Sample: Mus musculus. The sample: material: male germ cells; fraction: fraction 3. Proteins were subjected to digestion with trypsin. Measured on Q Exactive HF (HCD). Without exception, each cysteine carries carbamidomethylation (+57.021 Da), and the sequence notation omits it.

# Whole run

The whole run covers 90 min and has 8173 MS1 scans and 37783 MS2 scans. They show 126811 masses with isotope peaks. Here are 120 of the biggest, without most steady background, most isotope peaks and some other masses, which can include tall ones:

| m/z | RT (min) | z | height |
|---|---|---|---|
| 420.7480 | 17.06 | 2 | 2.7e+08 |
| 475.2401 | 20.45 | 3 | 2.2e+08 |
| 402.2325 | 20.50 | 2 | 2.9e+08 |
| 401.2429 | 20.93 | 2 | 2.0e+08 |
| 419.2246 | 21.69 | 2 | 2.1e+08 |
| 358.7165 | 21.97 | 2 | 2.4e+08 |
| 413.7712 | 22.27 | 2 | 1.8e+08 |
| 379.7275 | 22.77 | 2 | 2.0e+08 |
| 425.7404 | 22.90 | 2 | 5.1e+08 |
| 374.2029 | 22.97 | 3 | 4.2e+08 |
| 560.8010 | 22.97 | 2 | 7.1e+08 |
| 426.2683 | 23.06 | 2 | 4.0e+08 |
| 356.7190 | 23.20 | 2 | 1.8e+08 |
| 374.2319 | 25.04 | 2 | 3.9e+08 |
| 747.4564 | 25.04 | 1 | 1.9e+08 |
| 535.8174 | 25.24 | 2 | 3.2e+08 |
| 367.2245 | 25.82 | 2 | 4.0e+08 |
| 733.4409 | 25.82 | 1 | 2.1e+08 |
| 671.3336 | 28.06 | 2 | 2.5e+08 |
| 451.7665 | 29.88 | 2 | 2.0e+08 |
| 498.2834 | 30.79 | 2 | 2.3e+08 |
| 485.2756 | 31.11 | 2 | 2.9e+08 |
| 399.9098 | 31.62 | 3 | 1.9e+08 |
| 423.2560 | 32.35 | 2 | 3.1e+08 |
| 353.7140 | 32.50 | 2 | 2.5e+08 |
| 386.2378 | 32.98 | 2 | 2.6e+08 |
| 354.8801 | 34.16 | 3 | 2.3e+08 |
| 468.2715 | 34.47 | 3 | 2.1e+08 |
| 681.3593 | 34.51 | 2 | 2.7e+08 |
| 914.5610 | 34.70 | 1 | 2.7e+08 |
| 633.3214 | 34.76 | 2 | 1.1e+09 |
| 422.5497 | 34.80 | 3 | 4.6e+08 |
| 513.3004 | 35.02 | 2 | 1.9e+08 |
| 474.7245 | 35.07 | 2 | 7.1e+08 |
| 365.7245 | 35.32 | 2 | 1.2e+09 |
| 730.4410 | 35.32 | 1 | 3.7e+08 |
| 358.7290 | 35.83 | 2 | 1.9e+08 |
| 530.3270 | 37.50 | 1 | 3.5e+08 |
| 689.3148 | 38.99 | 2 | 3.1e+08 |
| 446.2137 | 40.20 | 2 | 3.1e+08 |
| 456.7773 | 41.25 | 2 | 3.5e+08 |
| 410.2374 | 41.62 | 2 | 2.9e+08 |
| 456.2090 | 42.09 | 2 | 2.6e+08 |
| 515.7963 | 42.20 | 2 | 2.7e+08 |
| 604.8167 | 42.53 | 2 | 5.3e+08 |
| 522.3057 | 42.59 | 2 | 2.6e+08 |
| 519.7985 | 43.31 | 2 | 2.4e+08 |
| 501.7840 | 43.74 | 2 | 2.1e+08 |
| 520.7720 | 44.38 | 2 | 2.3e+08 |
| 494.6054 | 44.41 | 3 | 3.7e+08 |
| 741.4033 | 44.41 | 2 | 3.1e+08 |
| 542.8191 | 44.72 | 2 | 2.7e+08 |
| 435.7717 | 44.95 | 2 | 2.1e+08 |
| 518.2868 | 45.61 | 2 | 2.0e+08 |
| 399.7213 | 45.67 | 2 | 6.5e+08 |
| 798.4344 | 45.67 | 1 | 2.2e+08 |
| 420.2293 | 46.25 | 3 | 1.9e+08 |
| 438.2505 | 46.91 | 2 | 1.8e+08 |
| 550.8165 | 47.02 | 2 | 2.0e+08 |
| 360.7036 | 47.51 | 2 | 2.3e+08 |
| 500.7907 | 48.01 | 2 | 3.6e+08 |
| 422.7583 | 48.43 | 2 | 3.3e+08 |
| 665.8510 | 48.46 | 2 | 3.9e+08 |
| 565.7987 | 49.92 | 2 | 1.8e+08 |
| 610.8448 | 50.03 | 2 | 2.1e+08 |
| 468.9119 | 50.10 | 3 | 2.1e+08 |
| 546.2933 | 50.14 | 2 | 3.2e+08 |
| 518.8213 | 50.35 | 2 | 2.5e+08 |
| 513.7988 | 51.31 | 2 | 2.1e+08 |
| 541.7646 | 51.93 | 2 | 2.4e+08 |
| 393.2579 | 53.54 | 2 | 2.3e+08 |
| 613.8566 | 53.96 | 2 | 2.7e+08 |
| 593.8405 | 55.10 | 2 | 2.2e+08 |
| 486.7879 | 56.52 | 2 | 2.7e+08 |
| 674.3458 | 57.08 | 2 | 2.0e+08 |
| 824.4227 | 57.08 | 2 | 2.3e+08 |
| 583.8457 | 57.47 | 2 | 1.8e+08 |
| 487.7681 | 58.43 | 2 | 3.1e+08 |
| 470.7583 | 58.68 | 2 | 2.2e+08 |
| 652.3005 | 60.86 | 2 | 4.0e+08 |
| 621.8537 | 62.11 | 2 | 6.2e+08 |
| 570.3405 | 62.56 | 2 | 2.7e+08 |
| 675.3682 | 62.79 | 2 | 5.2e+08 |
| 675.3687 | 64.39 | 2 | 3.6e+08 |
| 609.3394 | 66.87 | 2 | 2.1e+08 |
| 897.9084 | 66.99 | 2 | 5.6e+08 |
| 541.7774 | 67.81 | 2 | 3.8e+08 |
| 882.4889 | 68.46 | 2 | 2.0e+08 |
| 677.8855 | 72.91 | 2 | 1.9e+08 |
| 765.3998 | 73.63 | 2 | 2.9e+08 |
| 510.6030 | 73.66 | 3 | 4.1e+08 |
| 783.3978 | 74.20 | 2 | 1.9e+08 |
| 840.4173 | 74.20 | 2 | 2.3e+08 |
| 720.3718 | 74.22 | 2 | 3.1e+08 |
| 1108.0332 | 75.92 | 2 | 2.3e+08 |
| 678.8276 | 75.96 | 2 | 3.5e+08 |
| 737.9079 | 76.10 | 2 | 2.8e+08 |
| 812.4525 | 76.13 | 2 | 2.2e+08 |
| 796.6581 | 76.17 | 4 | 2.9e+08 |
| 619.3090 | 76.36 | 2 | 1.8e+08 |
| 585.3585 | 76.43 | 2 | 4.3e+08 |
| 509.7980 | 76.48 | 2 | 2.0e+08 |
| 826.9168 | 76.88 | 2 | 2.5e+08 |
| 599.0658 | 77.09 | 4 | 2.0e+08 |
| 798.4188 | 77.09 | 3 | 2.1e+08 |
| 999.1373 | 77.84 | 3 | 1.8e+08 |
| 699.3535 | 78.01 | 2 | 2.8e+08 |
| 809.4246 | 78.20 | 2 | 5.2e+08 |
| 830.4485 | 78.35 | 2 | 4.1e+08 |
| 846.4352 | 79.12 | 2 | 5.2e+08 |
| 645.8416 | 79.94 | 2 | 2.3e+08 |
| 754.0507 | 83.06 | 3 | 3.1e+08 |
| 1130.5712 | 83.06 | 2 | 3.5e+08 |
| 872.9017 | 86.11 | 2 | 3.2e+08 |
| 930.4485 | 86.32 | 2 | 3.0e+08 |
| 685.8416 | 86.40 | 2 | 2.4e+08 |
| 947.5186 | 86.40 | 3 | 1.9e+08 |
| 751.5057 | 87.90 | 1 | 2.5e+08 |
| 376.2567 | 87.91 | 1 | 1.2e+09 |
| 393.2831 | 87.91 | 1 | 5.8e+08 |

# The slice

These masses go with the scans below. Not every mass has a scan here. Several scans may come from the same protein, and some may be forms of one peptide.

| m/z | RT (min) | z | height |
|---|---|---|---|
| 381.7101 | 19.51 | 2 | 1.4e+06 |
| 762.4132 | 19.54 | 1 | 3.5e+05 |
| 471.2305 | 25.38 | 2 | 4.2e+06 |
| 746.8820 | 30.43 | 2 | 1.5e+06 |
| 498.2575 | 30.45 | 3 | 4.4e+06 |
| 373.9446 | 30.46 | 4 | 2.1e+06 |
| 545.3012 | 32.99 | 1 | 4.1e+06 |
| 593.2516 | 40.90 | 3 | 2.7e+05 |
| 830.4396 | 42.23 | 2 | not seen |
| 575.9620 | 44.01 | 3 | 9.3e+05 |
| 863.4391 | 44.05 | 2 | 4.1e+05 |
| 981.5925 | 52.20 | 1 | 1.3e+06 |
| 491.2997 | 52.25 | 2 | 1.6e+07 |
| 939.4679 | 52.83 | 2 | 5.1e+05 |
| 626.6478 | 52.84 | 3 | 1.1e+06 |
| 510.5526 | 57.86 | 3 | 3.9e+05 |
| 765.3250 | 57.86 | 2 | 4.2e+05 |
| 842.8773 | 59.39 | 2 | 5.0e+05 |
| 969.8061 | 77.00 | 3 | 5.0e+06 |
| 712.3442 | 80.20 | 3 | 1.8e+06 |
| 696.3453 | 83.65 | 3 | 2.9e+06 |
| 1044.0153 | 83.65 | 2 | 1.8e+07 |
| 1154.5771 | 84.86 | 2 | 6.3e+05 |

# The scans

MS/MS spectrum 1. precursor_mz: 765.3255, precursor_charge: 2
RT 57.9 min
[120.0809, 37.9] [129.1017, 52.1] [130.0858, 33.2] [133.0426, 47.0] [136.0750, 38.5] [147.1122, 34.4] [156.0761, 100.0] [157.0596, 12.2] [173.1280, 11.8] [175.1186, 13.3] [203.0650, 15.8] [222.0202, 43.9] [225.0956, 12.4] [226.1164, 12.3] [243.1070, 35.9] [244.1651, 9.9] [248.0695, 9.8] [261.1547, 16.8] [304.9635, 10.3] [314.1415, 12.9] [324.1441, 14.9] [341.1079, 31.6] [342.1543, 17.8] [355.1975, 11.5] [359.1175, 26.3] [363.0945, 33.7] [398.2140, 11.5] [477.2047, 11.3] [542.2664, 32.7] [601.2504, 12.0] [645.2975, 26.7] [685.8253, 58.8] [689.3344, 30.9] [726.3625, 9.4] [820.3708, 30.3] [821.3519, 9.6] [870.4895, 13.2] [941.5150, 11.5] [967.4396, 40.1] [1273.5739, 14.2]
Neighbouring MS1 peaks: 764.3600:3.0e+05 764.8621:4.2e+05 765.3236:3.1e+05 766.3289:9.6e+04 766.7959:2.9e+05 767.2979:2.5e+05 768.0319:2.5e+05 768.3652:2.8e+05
Interpretation: SDCSLFMFGSHNK
Estimated confidence: firm, 99%
From: Ribosome production factor 2 homolog (Rpf2, Q9JJ80)
Interpreted peaks: 120.0809 imm. F, 129.1017 y1-H2O, 130.0858 y1-NH3, 133.0426 imm. C(cam), 147.1122 y1, 203.0650 b2, 261.1547 y2, 363.0945 b3, 398.2140 y3, 542.2664 y5, 689.3344 y6, 820.3708 y7, 967.4396 y8

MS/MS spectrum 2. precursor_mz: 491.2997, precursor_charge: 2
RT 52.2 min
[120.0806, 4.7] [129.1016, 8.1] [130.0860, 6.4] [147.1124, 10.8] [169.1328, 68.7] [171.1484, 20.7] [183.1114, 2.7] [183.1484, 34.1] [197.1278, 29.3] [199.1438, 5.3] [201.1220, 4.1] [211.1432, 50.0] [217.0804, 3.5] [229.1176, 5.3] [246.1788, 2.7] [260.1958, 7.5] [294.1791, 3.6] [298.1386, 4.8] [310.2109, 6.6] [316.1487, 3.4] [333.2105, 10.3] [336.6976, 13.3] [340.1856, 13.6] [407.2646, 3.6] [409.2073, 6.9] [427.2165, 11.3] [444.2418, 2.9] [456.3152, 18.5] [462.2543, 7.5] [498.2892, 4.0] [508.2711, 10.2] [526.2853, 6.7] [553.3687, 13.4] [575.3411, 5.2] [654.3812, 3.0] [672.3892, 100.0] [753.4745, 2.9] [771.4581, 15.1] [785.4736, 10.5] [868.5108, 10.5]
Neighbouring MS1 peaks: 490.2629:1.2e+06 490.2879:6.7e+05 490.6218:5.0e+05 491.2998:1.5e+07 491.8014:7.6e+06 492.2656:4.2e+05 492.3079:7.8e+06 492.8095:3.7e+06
Interpretation: LPVPLESVK
Estimated confidence: firm, 99%
From: E3 SUMO-protein ligase RanBP2 (Ranbp2, Q9ERU9)
Interpreted peaks: 129.1016 y1-H2O, 130.0860 y1-NH3, 147.1124 y1, 169.1328 int(PV-CO), 183.1484 a2, 197.1278 int(PV), 211.1432 b2, 217.0804 int(ES), 246.1788 y2, 294.1791 int(PVP), 298.1386 int(ESV-H2O), 310.2109 b3, 316.1487 int(ESV), 333.2105 y3, 336.6976 y6²⁺, 340.1856 int(PLE), 407.2646 b4, 427.2165 int(PLES), 444.2418 y4-H2O, 462.2543 y4, 526.2853 int(PLESV), 575.3411 y5, 654.3812 y6-H2O, 672.3892 y6, 771.4581 y7, 868.5108 y8

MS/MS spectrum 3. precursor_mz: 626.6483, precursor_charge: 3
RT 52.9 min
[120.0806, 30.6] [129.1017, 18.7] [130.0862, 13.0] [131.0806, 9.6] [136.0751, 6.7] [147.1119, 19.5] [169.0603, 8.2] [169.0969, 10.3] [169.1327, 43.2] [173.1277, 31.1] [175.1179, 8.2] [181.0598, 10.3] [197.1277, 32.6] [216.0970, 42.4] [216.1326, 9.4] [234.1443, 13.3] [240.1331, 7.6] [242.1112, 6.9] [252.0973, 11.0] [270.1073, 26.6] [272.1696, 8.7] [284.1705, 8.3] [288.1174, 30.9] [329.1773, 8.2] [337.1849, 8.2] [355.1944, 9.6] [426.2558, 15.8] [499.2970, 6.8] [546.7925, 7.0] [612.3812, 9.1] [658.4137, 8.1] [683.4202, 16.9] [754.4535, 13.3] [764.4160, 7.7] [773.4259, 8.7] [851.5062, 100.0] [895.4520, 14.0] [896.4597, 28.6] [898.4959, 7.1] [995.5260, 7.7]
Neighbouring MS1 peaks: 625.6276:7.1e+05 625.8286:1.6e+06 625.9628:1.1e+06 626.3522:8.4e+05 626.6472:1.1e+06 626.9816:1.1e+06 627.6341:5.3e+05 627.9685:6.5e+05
Interpretation: TVPSQTGGETFTFQIHK
Estimated confidence: tentative, 60%
Could also be: something else - tentative, 40%
From: Histone acetyltransferase type B catalytic subunit (Hat1, Q8BY71), if the peptide is right
Interpreted peaks: 120.0806 imm. F, 129.1017 y1-H2O, 130.0862 y1-NH3, 147.1119 y1, 173.1277 a2, 284.1705 y2, 773.4259 y6

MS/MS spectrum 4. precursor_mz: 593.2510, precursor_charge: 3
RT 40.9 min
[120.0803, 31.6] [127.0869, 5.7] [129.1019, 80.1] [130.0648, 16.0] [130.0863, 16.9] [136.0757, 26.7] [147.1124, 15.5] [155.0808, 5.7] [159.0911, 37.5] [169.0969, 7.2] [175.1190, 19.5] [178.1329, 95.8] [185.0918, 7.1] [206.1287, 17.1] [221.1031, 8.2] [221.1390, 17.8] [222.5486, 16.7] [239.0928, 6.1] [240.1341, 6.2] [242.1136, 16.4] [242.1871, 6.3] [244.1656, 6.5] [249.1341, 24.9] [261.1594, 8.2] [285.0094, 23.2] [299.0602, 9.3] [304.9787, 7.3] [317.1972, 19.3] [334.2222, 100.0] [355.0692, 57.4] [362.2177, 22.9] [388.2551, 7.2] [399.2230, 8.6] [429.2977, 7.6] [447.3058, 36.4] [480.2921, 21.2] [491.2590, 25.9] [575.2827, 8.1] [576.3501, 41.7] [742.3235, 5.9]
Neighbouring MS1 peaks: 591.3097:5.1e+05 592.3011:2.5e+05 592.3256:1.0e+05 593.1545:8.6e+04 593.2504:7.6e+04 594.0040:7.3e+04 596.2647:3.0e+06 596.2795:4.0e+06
Interpretation: KEGPYWNCNSCSFK at M+1
Estimated confidence: tentative, 60%
Could also be: something else - tentative, 40%
From: E3 SUMO-protein ligase RanBP2 (Ranbp2, Q9ERU9), if the peptide is right
Interpreted peaks: 120.0803 imm. F, 129.1019 y1-H2O, 130.0863 y1-NH3, 136.0757 imm. Y, 147.1124 y1, 159.0911 imm. W, 240.1341 b2-H2O, 575.2827 b5, 742.3235 y6

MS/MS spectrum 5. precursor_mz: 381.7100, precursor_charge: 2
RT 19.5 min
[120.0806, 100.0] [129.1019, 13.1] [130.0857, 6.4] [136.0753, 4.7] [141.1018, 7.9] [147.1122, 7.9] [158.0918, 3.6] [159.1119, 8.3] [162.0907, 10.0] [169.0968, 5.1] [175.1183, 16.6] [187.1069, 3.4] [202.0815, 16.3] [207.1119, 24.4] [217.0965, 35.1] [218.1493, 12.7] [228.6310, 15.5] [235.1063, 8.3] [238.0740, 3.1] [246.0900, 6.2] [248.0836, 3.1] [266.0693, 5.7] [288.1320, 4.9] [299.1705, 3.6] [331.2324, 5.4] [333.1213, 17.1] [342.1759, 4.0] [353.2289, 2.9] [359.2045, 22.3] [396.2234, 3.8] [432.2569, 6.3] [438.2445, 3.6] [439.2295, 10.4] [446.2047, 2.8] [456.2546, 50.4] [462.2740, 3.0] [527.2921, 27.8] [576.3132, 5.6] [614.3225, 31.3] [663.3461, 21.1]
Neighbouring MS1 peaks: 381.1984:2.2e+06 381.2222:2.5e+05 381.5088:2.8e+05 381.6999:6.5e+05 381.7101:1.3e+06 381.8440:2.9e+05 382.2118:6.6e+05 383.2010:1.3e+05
Interpretation: VSNMIAK
Estimated confidence: good, 90%
From: Checkpoint protein HUS1 (Hus1, Q8BQY8)
Interpreted peaks: 129.1019 y1-H2O, 130.0857 y1-NH3, 147.1122 y1, 159.1119 a2, 169.0968 b2-H2O, 187.1069 b2, 218.1493 y2, 331.2324 y3, 462.2740 y4, 576.3132 y5, 663.3461 y6

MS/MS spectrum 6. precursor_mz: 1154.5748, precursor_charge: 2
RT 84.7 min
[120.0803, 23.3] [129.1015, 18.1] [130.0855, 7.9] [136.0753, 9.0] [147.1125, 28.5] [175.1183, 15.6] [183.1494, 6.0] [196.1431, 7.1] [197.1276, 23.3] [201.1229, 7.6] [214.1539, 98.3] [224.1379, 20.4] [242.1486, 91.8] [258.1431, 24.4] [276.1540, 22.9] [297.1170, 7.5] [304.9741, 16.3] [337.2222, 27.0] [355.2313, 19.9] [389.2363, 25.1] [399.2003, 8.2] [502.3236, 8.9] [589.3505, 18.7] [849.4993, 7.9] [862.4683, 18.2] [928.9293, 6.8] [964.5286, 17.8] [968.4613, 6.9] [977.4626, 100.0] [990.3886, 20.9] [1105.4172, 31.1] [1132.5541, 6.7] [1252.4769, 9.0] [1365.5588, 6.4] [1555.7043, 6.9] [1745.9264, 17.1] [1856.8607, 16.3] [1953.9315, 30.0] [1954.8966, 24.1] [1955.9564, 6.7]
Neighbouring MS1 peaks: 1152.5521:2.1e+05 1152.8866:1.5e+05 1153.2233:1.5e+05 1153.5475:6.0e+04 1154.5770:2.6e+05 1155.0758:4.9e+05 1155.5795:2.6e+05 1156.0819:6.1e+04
Interpretation: QIIPPGFCTNTN(deam)DFLSLLEK
Estimated confidence: fair, 70%
Could also be: QIIPPGFCTN(deam)TNDFLSLLEK - speculative, 25%
From: Histone acetyltransferase type B catalytic subunit (Hat1, Q8BY71)
Interpreted peaks for the first candidate: 120.0803 imm. F, 129.1015 y1-H2O, 130.0855 y1-NH3, 147.1125 y1, 201.1229 int(LS), 214.1539 a2, 224.1379 b2-H2O, 242.1486 b2, 258.1431 y2-H2O, 276.1540 y2, 337.2222 b3-H2O, 355.2313 b3, 389.2363 y3, 399.2003 int(PPGF), 502.3236 y4, 589.3505 y5, 849.4993 y7, 928.9293 y16²⁺, 964.5286 y8, 968.4613 y17-H2O²⁺, 977.4626 y17²⁺, 1555.7043 y13, 1856.8607 y16, 1953.9315 y17

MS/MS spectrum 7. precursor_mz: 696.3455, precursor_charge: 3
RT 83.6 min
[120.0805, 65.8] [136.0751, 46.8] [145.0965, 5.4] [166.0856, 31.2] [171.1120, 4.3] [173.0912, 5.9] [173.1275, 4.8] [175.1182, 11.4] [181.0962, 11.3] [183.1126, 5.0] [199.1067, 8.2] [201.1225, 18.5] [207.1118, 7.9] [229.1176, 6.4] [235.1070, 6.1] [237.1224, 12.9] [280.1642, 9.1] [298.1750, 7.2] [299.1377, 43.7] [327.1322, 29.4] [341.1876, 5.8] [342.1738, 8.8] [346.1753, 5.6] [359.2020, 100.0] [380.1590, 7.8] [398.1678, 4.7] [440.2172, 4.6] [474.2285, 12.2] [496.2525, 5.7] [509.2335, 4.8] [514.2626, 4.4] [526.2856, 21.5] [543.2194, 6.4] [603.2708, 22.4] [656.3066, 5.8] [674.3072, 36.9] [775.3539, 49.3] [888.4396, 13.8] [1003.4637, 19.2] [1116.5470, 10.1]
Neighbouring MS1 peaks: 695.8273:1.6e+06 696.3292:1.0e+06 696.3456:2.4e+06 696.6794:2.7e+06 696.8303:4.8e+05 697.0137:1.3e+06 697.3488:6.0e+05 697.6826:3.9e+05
Interpretation: YYISFPTVLDITAEDPSR
Estimated confidence: firm, 99%
From: Histone acetyltransferase type B catalytic subunit (Hat1, Q8BY71)
Interpreted peaks: 120.0805 imm. F, 136.0751 imm. Y, 145.0965 int(TA-CO), 171.1120 int(PT-CO), 173.0912 int(TA), 173.1275 int(IS-CO), 175.1182 y1, 181.0962 int(PT-H2O), 183.1126 int(IS-H2O), 199.1067 int(PT), 201.1225 int(IS), 207.1118 int(SF-CO), 229.1176 int(LD), 235.1070 int(SF), 280.1642 int(PTV-H2O), 298.1750 int(PTV), 299.1377 a2, 327.1322 b2, 341.1876 y3-H2O, 342.1738 y3-NH3, 346.1753 int(FPT), 359.2020 y3, 440.2172 b3, 474.2285 y4, 509.2335 b4-H2O, 526.2856 int(PTVLD), 603.2708 y5, 656.3066 b5-H2O, 775.3539 y7, 888.4396 y8, 1003.4637 y9, 1116.5470 y10

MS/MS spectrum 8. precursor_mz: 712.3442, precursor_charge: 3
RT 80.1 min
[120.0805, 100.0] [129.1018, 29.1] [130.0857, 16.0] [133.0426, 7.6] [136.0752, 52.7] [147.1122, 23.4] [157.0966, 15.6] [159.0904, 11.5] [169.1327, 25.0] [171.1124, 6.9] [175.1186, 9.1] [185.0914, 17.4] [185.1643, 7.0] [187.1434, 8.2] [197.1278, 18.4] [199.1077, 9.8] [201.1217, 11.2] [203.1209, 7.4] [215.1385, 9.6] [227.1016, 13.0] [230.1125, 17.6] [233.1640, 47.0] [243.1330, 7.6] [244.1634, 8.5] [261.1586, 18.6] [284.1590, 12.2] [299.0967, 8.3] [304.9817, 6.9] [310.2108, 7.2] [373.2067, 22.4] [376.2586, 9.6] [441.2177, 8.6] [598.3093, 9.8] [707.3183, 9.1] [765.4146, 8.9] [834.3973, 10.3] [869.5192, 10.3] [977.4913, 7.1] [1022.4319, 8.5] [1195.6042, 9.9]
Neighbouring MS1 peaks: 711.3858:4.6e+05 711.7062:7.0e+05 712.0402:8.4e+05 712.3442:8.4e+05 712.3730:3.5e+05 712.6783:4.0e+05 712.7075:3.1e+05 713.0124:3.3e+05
Interpretation: N(deam)GSGVVFGQTSSTFTFADLAK
Estimated confidence: tentative, 50%
Could also be: something else - tentative, 50%
From: E3 SUMO-protein ligase RanBP2 (Ranbp2, Q9ERU9), if the peptide is right
Interpreted peaks: 120.0805 imm. F, 129.1018 y1-H2O, 130.0857 y1-NH3, 147.1122 y1, 201.1217 y2-NH3, 299.0967 b4-H2O, 765.4146 y7

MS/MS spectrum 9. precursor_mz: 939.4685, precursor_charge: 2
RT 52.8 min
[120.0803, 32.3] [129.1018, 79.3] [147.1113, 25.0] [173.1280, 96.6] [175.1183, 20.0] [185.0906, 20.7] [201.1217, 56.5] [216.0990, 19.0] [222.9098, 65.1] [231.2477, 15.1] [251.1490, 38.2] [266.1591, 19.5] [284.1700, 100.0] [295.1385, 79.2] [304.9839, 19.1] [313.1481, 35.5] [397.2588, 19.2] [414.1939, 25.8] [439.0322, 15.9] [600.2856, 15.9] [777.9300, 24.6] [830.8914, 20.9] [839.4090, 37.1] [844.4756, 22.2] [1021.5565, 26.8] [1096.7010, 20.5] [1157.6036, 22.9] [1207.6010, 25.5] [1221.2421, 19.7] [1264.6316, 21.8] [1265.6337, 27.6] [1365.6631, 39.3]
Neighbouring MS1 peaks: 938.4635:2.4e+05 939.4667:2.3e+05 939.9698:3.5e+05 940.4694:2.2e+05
Interpretation: TVPSQTGGETFTFQIHK
Estimated confidence: firm, 99%
From: Histone acetyltransferase type B catalytic subunit (Hat1, Q8BY71)
Interpreted peaks: 120.0803 imm. F, 129.1018 y1-H2O, 147.1113 y1, 173.1280 a2, 185.0906 int(PS), 201.1217 b2, 251.1490 int(IH), 266.1591 y2-H2O, 284.1700 y2, 295.1385 int(PSQ-H2O), 313.1481 int(PSQ), 397.2588 y3, 414.1939 int(PSQT), 830.8914 y15-NH3²⁺, 839.4090 y15²⁺, 1021.5565 y8, 1207.6010 y10, 1264.6316 y11, 1265.6337 y11 iso1, 1365.6631 y12

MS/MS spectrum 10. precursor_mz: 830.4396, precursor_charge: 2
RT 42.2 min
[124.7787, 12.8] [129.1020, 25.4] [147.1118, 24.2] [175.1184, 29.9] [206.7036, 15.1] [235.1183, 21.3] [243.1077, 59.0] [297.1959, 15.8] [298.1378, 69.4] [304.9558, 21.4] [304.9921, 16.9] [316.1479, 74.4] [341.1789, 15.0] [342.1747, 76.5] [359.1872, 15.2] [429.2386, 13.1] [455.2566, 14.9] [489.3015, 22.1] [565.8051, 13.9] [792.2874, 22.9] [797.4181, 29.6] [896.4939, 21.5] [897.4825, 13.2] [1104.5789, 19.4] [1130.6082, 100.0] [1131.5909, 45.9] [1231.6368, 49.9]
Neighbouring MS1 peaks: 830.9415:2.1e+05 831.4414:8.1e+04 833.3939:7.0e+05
Interpretation: DSLITPHVSHLSTPR
Estimated confidence: good, 90%
From: E3 SUMO-protein ligase RanBP2 (Ranbp2, Q9ERU9)
Interpreted peaks: 175.1184 y1, 235.1183 int(PH), 298.1378 b3-H2O, 316.1479 b3, 429.2386 b4, 565.8051 y10²⁺, 797.4181 y7, 896.4939 y8, 1130.6082 y10, 1231.6368 y11

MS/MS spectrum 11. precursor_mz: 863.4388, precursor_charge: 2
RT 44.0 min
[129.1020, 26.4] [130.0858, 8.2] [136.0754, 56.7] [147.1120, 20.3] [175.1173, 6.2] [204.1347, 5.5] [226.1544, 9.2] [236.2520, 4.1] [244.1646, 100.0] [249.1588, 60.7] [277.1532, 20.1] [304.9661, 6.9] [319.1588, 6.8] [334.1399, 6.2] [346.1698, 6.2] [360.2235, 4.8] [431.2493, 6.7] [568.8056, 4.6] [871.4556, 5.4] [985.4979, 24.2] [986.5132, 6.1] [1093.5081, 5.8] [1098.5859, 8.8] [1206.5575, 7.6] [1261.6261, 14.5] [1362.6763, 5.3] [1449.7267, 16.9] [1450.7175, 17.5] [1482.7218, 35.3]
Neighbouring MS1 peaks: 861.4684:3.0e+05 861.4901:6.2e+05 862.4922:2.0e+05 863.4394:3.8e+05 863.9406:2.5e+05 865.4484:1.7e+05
Interpretation: YISTYINVQERDPK
Estimated confidence: firm, 99%
From: E3 SUMO-protein ligase RanBP2 (Ranbp2, Q9ERU9)
Interpreted peaks: 129.1020 y1-H2O, 130.0858 y1-NH3, 136.0754 imm. Y, 147.1120 y1, 226.1544 y2-H2O, 244.1646 y2, 249.1588 a2, 277.1532 b2, 871.4556 y7, 985.4979 y8, 1098.5859 y9, 1449.7267 y12, 1450.7175 y12 iso1, 1482.7218 b12

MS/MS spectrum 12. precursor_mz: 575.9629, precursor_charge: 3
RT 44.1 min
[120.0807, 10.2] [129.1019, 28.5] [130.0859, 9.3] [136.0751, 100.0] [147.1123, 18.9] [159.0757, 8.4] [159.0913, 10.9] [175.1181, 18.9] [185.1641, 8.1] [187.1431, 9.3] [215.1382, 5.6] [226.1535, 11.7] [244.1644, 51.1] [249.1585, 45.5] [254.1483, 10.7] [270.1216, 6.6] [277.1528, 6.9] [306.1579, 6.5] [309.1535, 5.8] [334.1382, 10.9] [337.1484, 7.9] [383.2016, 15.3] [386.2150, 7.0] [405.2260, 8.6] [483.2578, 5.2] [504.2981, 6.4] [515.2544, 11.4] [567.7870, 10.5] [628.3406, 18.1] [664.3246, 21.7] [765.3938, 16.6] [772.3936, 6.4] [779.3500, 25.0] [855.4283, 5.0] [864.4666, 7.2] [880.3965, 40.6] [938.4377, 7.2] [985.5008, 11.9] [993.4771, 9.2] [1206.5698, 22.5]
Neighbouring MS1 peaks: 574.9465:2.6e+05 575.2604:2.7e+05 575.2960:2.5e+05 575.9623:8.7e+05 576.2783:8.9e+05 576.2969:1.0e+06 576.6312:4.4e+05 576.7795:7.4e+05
The same neutral mass as scan 11, in a different charge state and at about the same time. The peaks in common include scan 11's b2, y1, y2 and y8.
Interpretation: YISTYINVQERDPK
Estimated confidence: good, 90%
From: E3 SUMO-protein ligase RanBP2 (Ranbp2, Q9ERU9)
Interpreted peaks: 129.1019 y1-H2O, 130.0859 y1-NH3, 136.0751 imm. Y, 147.1123 y1, 226.1535 y2-H2O, 244.1644 y2, 249.1585 a2, 277.1528 b2, 772.3936 y6, 855.4283 b7, 985.5008 y8

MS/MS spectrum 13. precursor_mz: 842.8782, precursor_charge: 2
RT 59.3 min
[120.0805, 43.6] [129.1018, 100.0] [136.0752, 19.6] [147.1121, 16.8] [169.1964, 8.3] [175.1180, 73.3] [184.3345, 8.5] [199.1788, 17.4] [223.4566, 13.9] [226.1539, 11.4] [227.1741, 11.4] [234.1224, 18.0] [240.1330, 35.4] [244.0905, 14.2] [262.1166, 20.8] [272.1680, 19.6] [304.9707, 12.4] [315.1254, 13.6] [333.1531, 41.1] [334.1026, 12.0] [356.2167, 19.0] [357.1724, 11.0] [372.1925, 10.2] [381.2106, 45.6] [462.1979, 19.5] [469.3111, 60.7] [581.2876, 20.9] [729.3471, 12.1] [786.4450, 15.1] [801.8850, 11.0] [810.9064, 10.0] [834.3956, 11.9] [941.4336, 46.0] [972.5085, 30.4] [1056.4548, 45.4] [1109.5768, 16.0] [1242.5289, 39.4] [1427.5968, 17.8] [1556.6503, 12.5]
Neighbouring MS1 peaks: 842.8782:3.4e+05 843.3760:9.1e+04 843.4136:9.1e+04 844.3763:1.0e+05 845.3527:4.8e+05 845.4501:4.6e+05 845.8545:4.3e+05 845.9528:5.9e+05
Interpretation: KEGQWDCSLCFVR
Estimated confidence: firm, 99%
From: E3 SUMO-protein ligase RanBP2 (Ranbp2, Q9ERU9)
Interpreted peaks: 120.0805 imm. F, 175.1180 y1, 240.1330 b2-H2O, 315.1254 int(EGQ), 581.2876 y4, 941.4336 y7, 1056.4548 y8, 1242.5289 y9, 1427.5968 y11, 1556.6503 y12

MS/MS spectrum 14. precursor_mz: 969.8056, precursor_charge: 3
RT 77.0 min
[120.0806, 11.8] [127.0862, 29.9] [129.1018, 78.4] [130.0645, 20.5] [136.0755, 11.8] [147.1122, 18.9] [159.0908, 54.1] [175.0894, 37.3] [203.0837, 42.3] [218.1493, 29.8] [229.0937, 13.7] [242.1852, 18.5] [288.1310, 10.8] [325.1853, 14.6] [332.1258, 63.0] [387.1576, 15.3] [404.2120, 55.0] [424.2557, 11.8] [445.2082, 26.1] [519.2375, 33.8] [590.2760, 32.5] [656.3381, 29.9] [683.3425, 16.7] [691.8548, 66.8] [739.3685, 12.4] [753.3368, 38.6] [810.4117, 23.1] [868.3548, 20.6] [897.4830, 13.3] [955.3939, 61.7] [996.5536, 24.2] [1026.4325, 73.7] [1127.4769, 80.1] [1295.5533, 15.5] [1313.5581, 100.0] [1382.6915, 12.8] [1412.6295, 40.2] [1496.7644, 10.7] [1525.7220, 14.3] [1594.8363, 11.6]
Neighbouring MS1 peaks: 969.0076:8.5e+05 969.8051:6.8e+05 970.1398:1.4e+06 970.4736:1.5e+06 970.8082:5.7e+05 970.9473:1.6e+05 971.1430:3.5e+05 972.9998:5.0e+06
Interpretation: AMELKPLNVSNNALVWTASDYADGEAK
Estimated confidence: firm, 99%
From: E3 SUMO-protein ligase RanBP2 (Ranbp2, Q9ERU9)
Interpreted peaks: 129.1018 y1-H2O, 136.0755 imm. Y, 147.1122 y1, 159.0908 imm. W, 175.0894 a2, 203.0837 b2, 218.1493 y2, 229.0937 int(NN), 242.1852 int(LK), 288.1310 int(WT), 325.1853 int(PLN), 332.1258 b3, 387.1576 int(SNNA), 404.2120 y4, 424.2557 int(PLNV), 445.2082 b4, 519.2375 y5, 590.2760 y6, 656.3381 b12²⁺, 683.3425 b13-NH3²⁺, 691.8548 b13²⁺, 753.3368 y7, 868.3548 y8, 897.4830 b8, 955.3939 y9, 996.5536 b9, 1026.4325 y10, 1127.4769 y11, 1295.5533 y12-H2O, 1313.5581 y12, 1382.6915 b13, 1412.6295 y13, 1525.7220 y14

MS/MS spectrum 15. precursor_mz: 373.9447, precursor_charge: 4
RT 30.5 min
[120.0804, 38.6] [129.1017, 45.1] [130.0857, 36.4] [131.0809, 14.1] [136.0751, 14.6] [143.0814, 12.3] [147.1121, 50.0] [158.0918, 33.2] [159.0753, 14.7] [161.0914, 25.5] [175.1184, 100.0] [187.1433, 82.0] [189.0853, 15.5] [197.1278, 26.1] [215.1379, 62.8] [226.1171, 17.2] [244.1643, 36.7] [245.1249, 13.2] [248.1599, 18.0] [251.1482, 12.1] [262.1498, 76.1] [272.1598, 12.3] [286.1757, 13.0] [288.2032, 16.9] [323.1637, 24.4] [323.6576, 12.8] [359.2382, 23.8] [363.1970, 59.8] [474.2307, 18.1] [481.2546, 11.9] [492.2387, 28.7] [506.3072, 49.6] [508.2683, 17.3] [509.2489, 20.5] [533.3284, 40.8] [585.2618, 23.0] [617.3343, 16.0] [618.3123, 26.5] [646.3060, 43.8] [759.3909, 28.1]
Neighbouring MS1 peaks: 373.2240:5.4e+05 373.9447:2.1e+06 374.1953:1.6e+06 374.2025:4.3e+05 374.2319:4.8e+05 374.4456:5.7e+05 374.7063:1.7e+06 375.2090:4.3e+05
Interpretation: QLFHHLPQETSR
Estimated confidence: good, 90%
From: E3 SUMO-protein ligase RanBP2 (Ranbp2, Q9ERU9)
Interpreted peaks: 120.0804 imm. F, 158.0918 y1-NH3, 161.0914 int(TS-CO), 175.1184 y1, 189.0853 int(TS), 226.1171 int(PQ), 245.1249 y2-NH3, 251.1482 int(HL), 262.1498 y2, 323.6576 b5-NH3²⁺, 363.1970 y3, 474.2307 y4-H2O, 492.2387 y4, 508.2683 b4-H2O, 509.2489 b4-NH3, 646.3060 b5-NH3, 759.3909 b6-NH3

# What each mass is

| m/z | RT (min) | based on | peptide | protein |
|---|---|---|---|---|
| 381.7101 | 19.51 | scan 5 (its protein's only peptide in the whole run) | VSNMIAK | Hus1 (rests on one peptide) |
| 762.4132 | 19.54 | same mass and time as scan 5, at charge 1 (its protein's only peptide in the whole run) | VSNMIAK | Hus1 (rests on one peptide) |
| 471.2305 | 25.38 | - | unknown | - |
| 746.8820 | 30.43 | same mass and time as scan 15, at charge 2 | QLFHHLPQETSR | Ranbp2 |
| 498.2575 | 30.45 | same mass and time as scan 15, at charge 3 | QLFHHLPQETSR | Ranbp2 |
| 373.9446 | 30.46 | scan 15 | QLFHHLPQETSR | Ranbp2 |
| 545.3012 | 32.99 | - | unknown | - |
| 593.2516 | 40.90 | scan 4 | KEGPYWNCNSCSFK at M+1 (uncertain) | Ranbp2, if the peptide is right |
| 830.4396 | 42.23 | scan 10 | DSLITPHVSHLSTPR | Ranbp2 |
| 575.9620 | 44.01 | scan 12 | YISTYINVQERDPK | Ranbp2 |
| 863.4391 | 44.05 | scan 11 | YISTYINVQERDPK | Ranbp2 |
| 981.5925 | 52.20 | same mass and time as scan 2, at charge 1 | LPVPLESVK | Ranbp2 |
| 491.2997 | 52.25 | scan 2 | LPVPLESVK | Ranbp2 |
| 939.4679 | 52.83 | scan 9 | TVPSQTGGETFTFQIHK | Hat1 |
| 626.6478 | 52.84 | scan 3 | TVPSQTGGETFTFQIHK (uncertain) | Hat1, if the peptide is right |
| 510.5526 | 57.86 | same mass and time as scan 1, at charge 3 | SDCSLFMFGSHNK | Rpf2 |
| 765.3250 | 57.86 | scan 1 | SDCSLFMFGSHNK | Rpf2 |
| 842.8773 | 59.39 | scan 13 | KEGQWDCSLCFVR | Ranbp2 |
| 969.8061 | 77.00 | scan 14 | AMELKPLNVSNNALVWTASDYADGEAK | Ranbp2 |
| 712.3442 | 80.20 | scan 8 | N(deam)GSGVVFGQTSSTFTFADLAK (uncertain) | Ranbp2, if the peptide is right |
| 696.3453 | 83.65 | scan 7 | YYISFPTVLDITAEDPSR | Hat1 |
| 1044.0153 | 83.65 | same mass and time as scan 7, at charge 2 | YYISFPTVLDITAEDPSR | Hat1 |
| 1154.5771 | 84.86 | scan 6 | QIIPPGFCTNTN(deam)DFLSLLEK (site uncertain) | Hat1 |

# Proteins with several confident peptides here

- Scans 2, 10, 11, 12, 13, 14 and 15: 6 peptides of E3 SUMO-protein ligase RanBP2 (Ranbp2, Q9ERU9). These scans cover residues 48-61, 459-470, 735-743, 1558-1570, 2283-2297 and 2819-2845 of its 3053 residues. Scans 4 and 8 may belong here too.
- Scans 6, 7 and 9: 3 peptides of Histone acetyltransferase type B catalytic subunit (Hat1, Q8BY71). These scans cover residues 110-129, 144-160 and 260-277 of its 416 residues. Scan 3 may belong here too.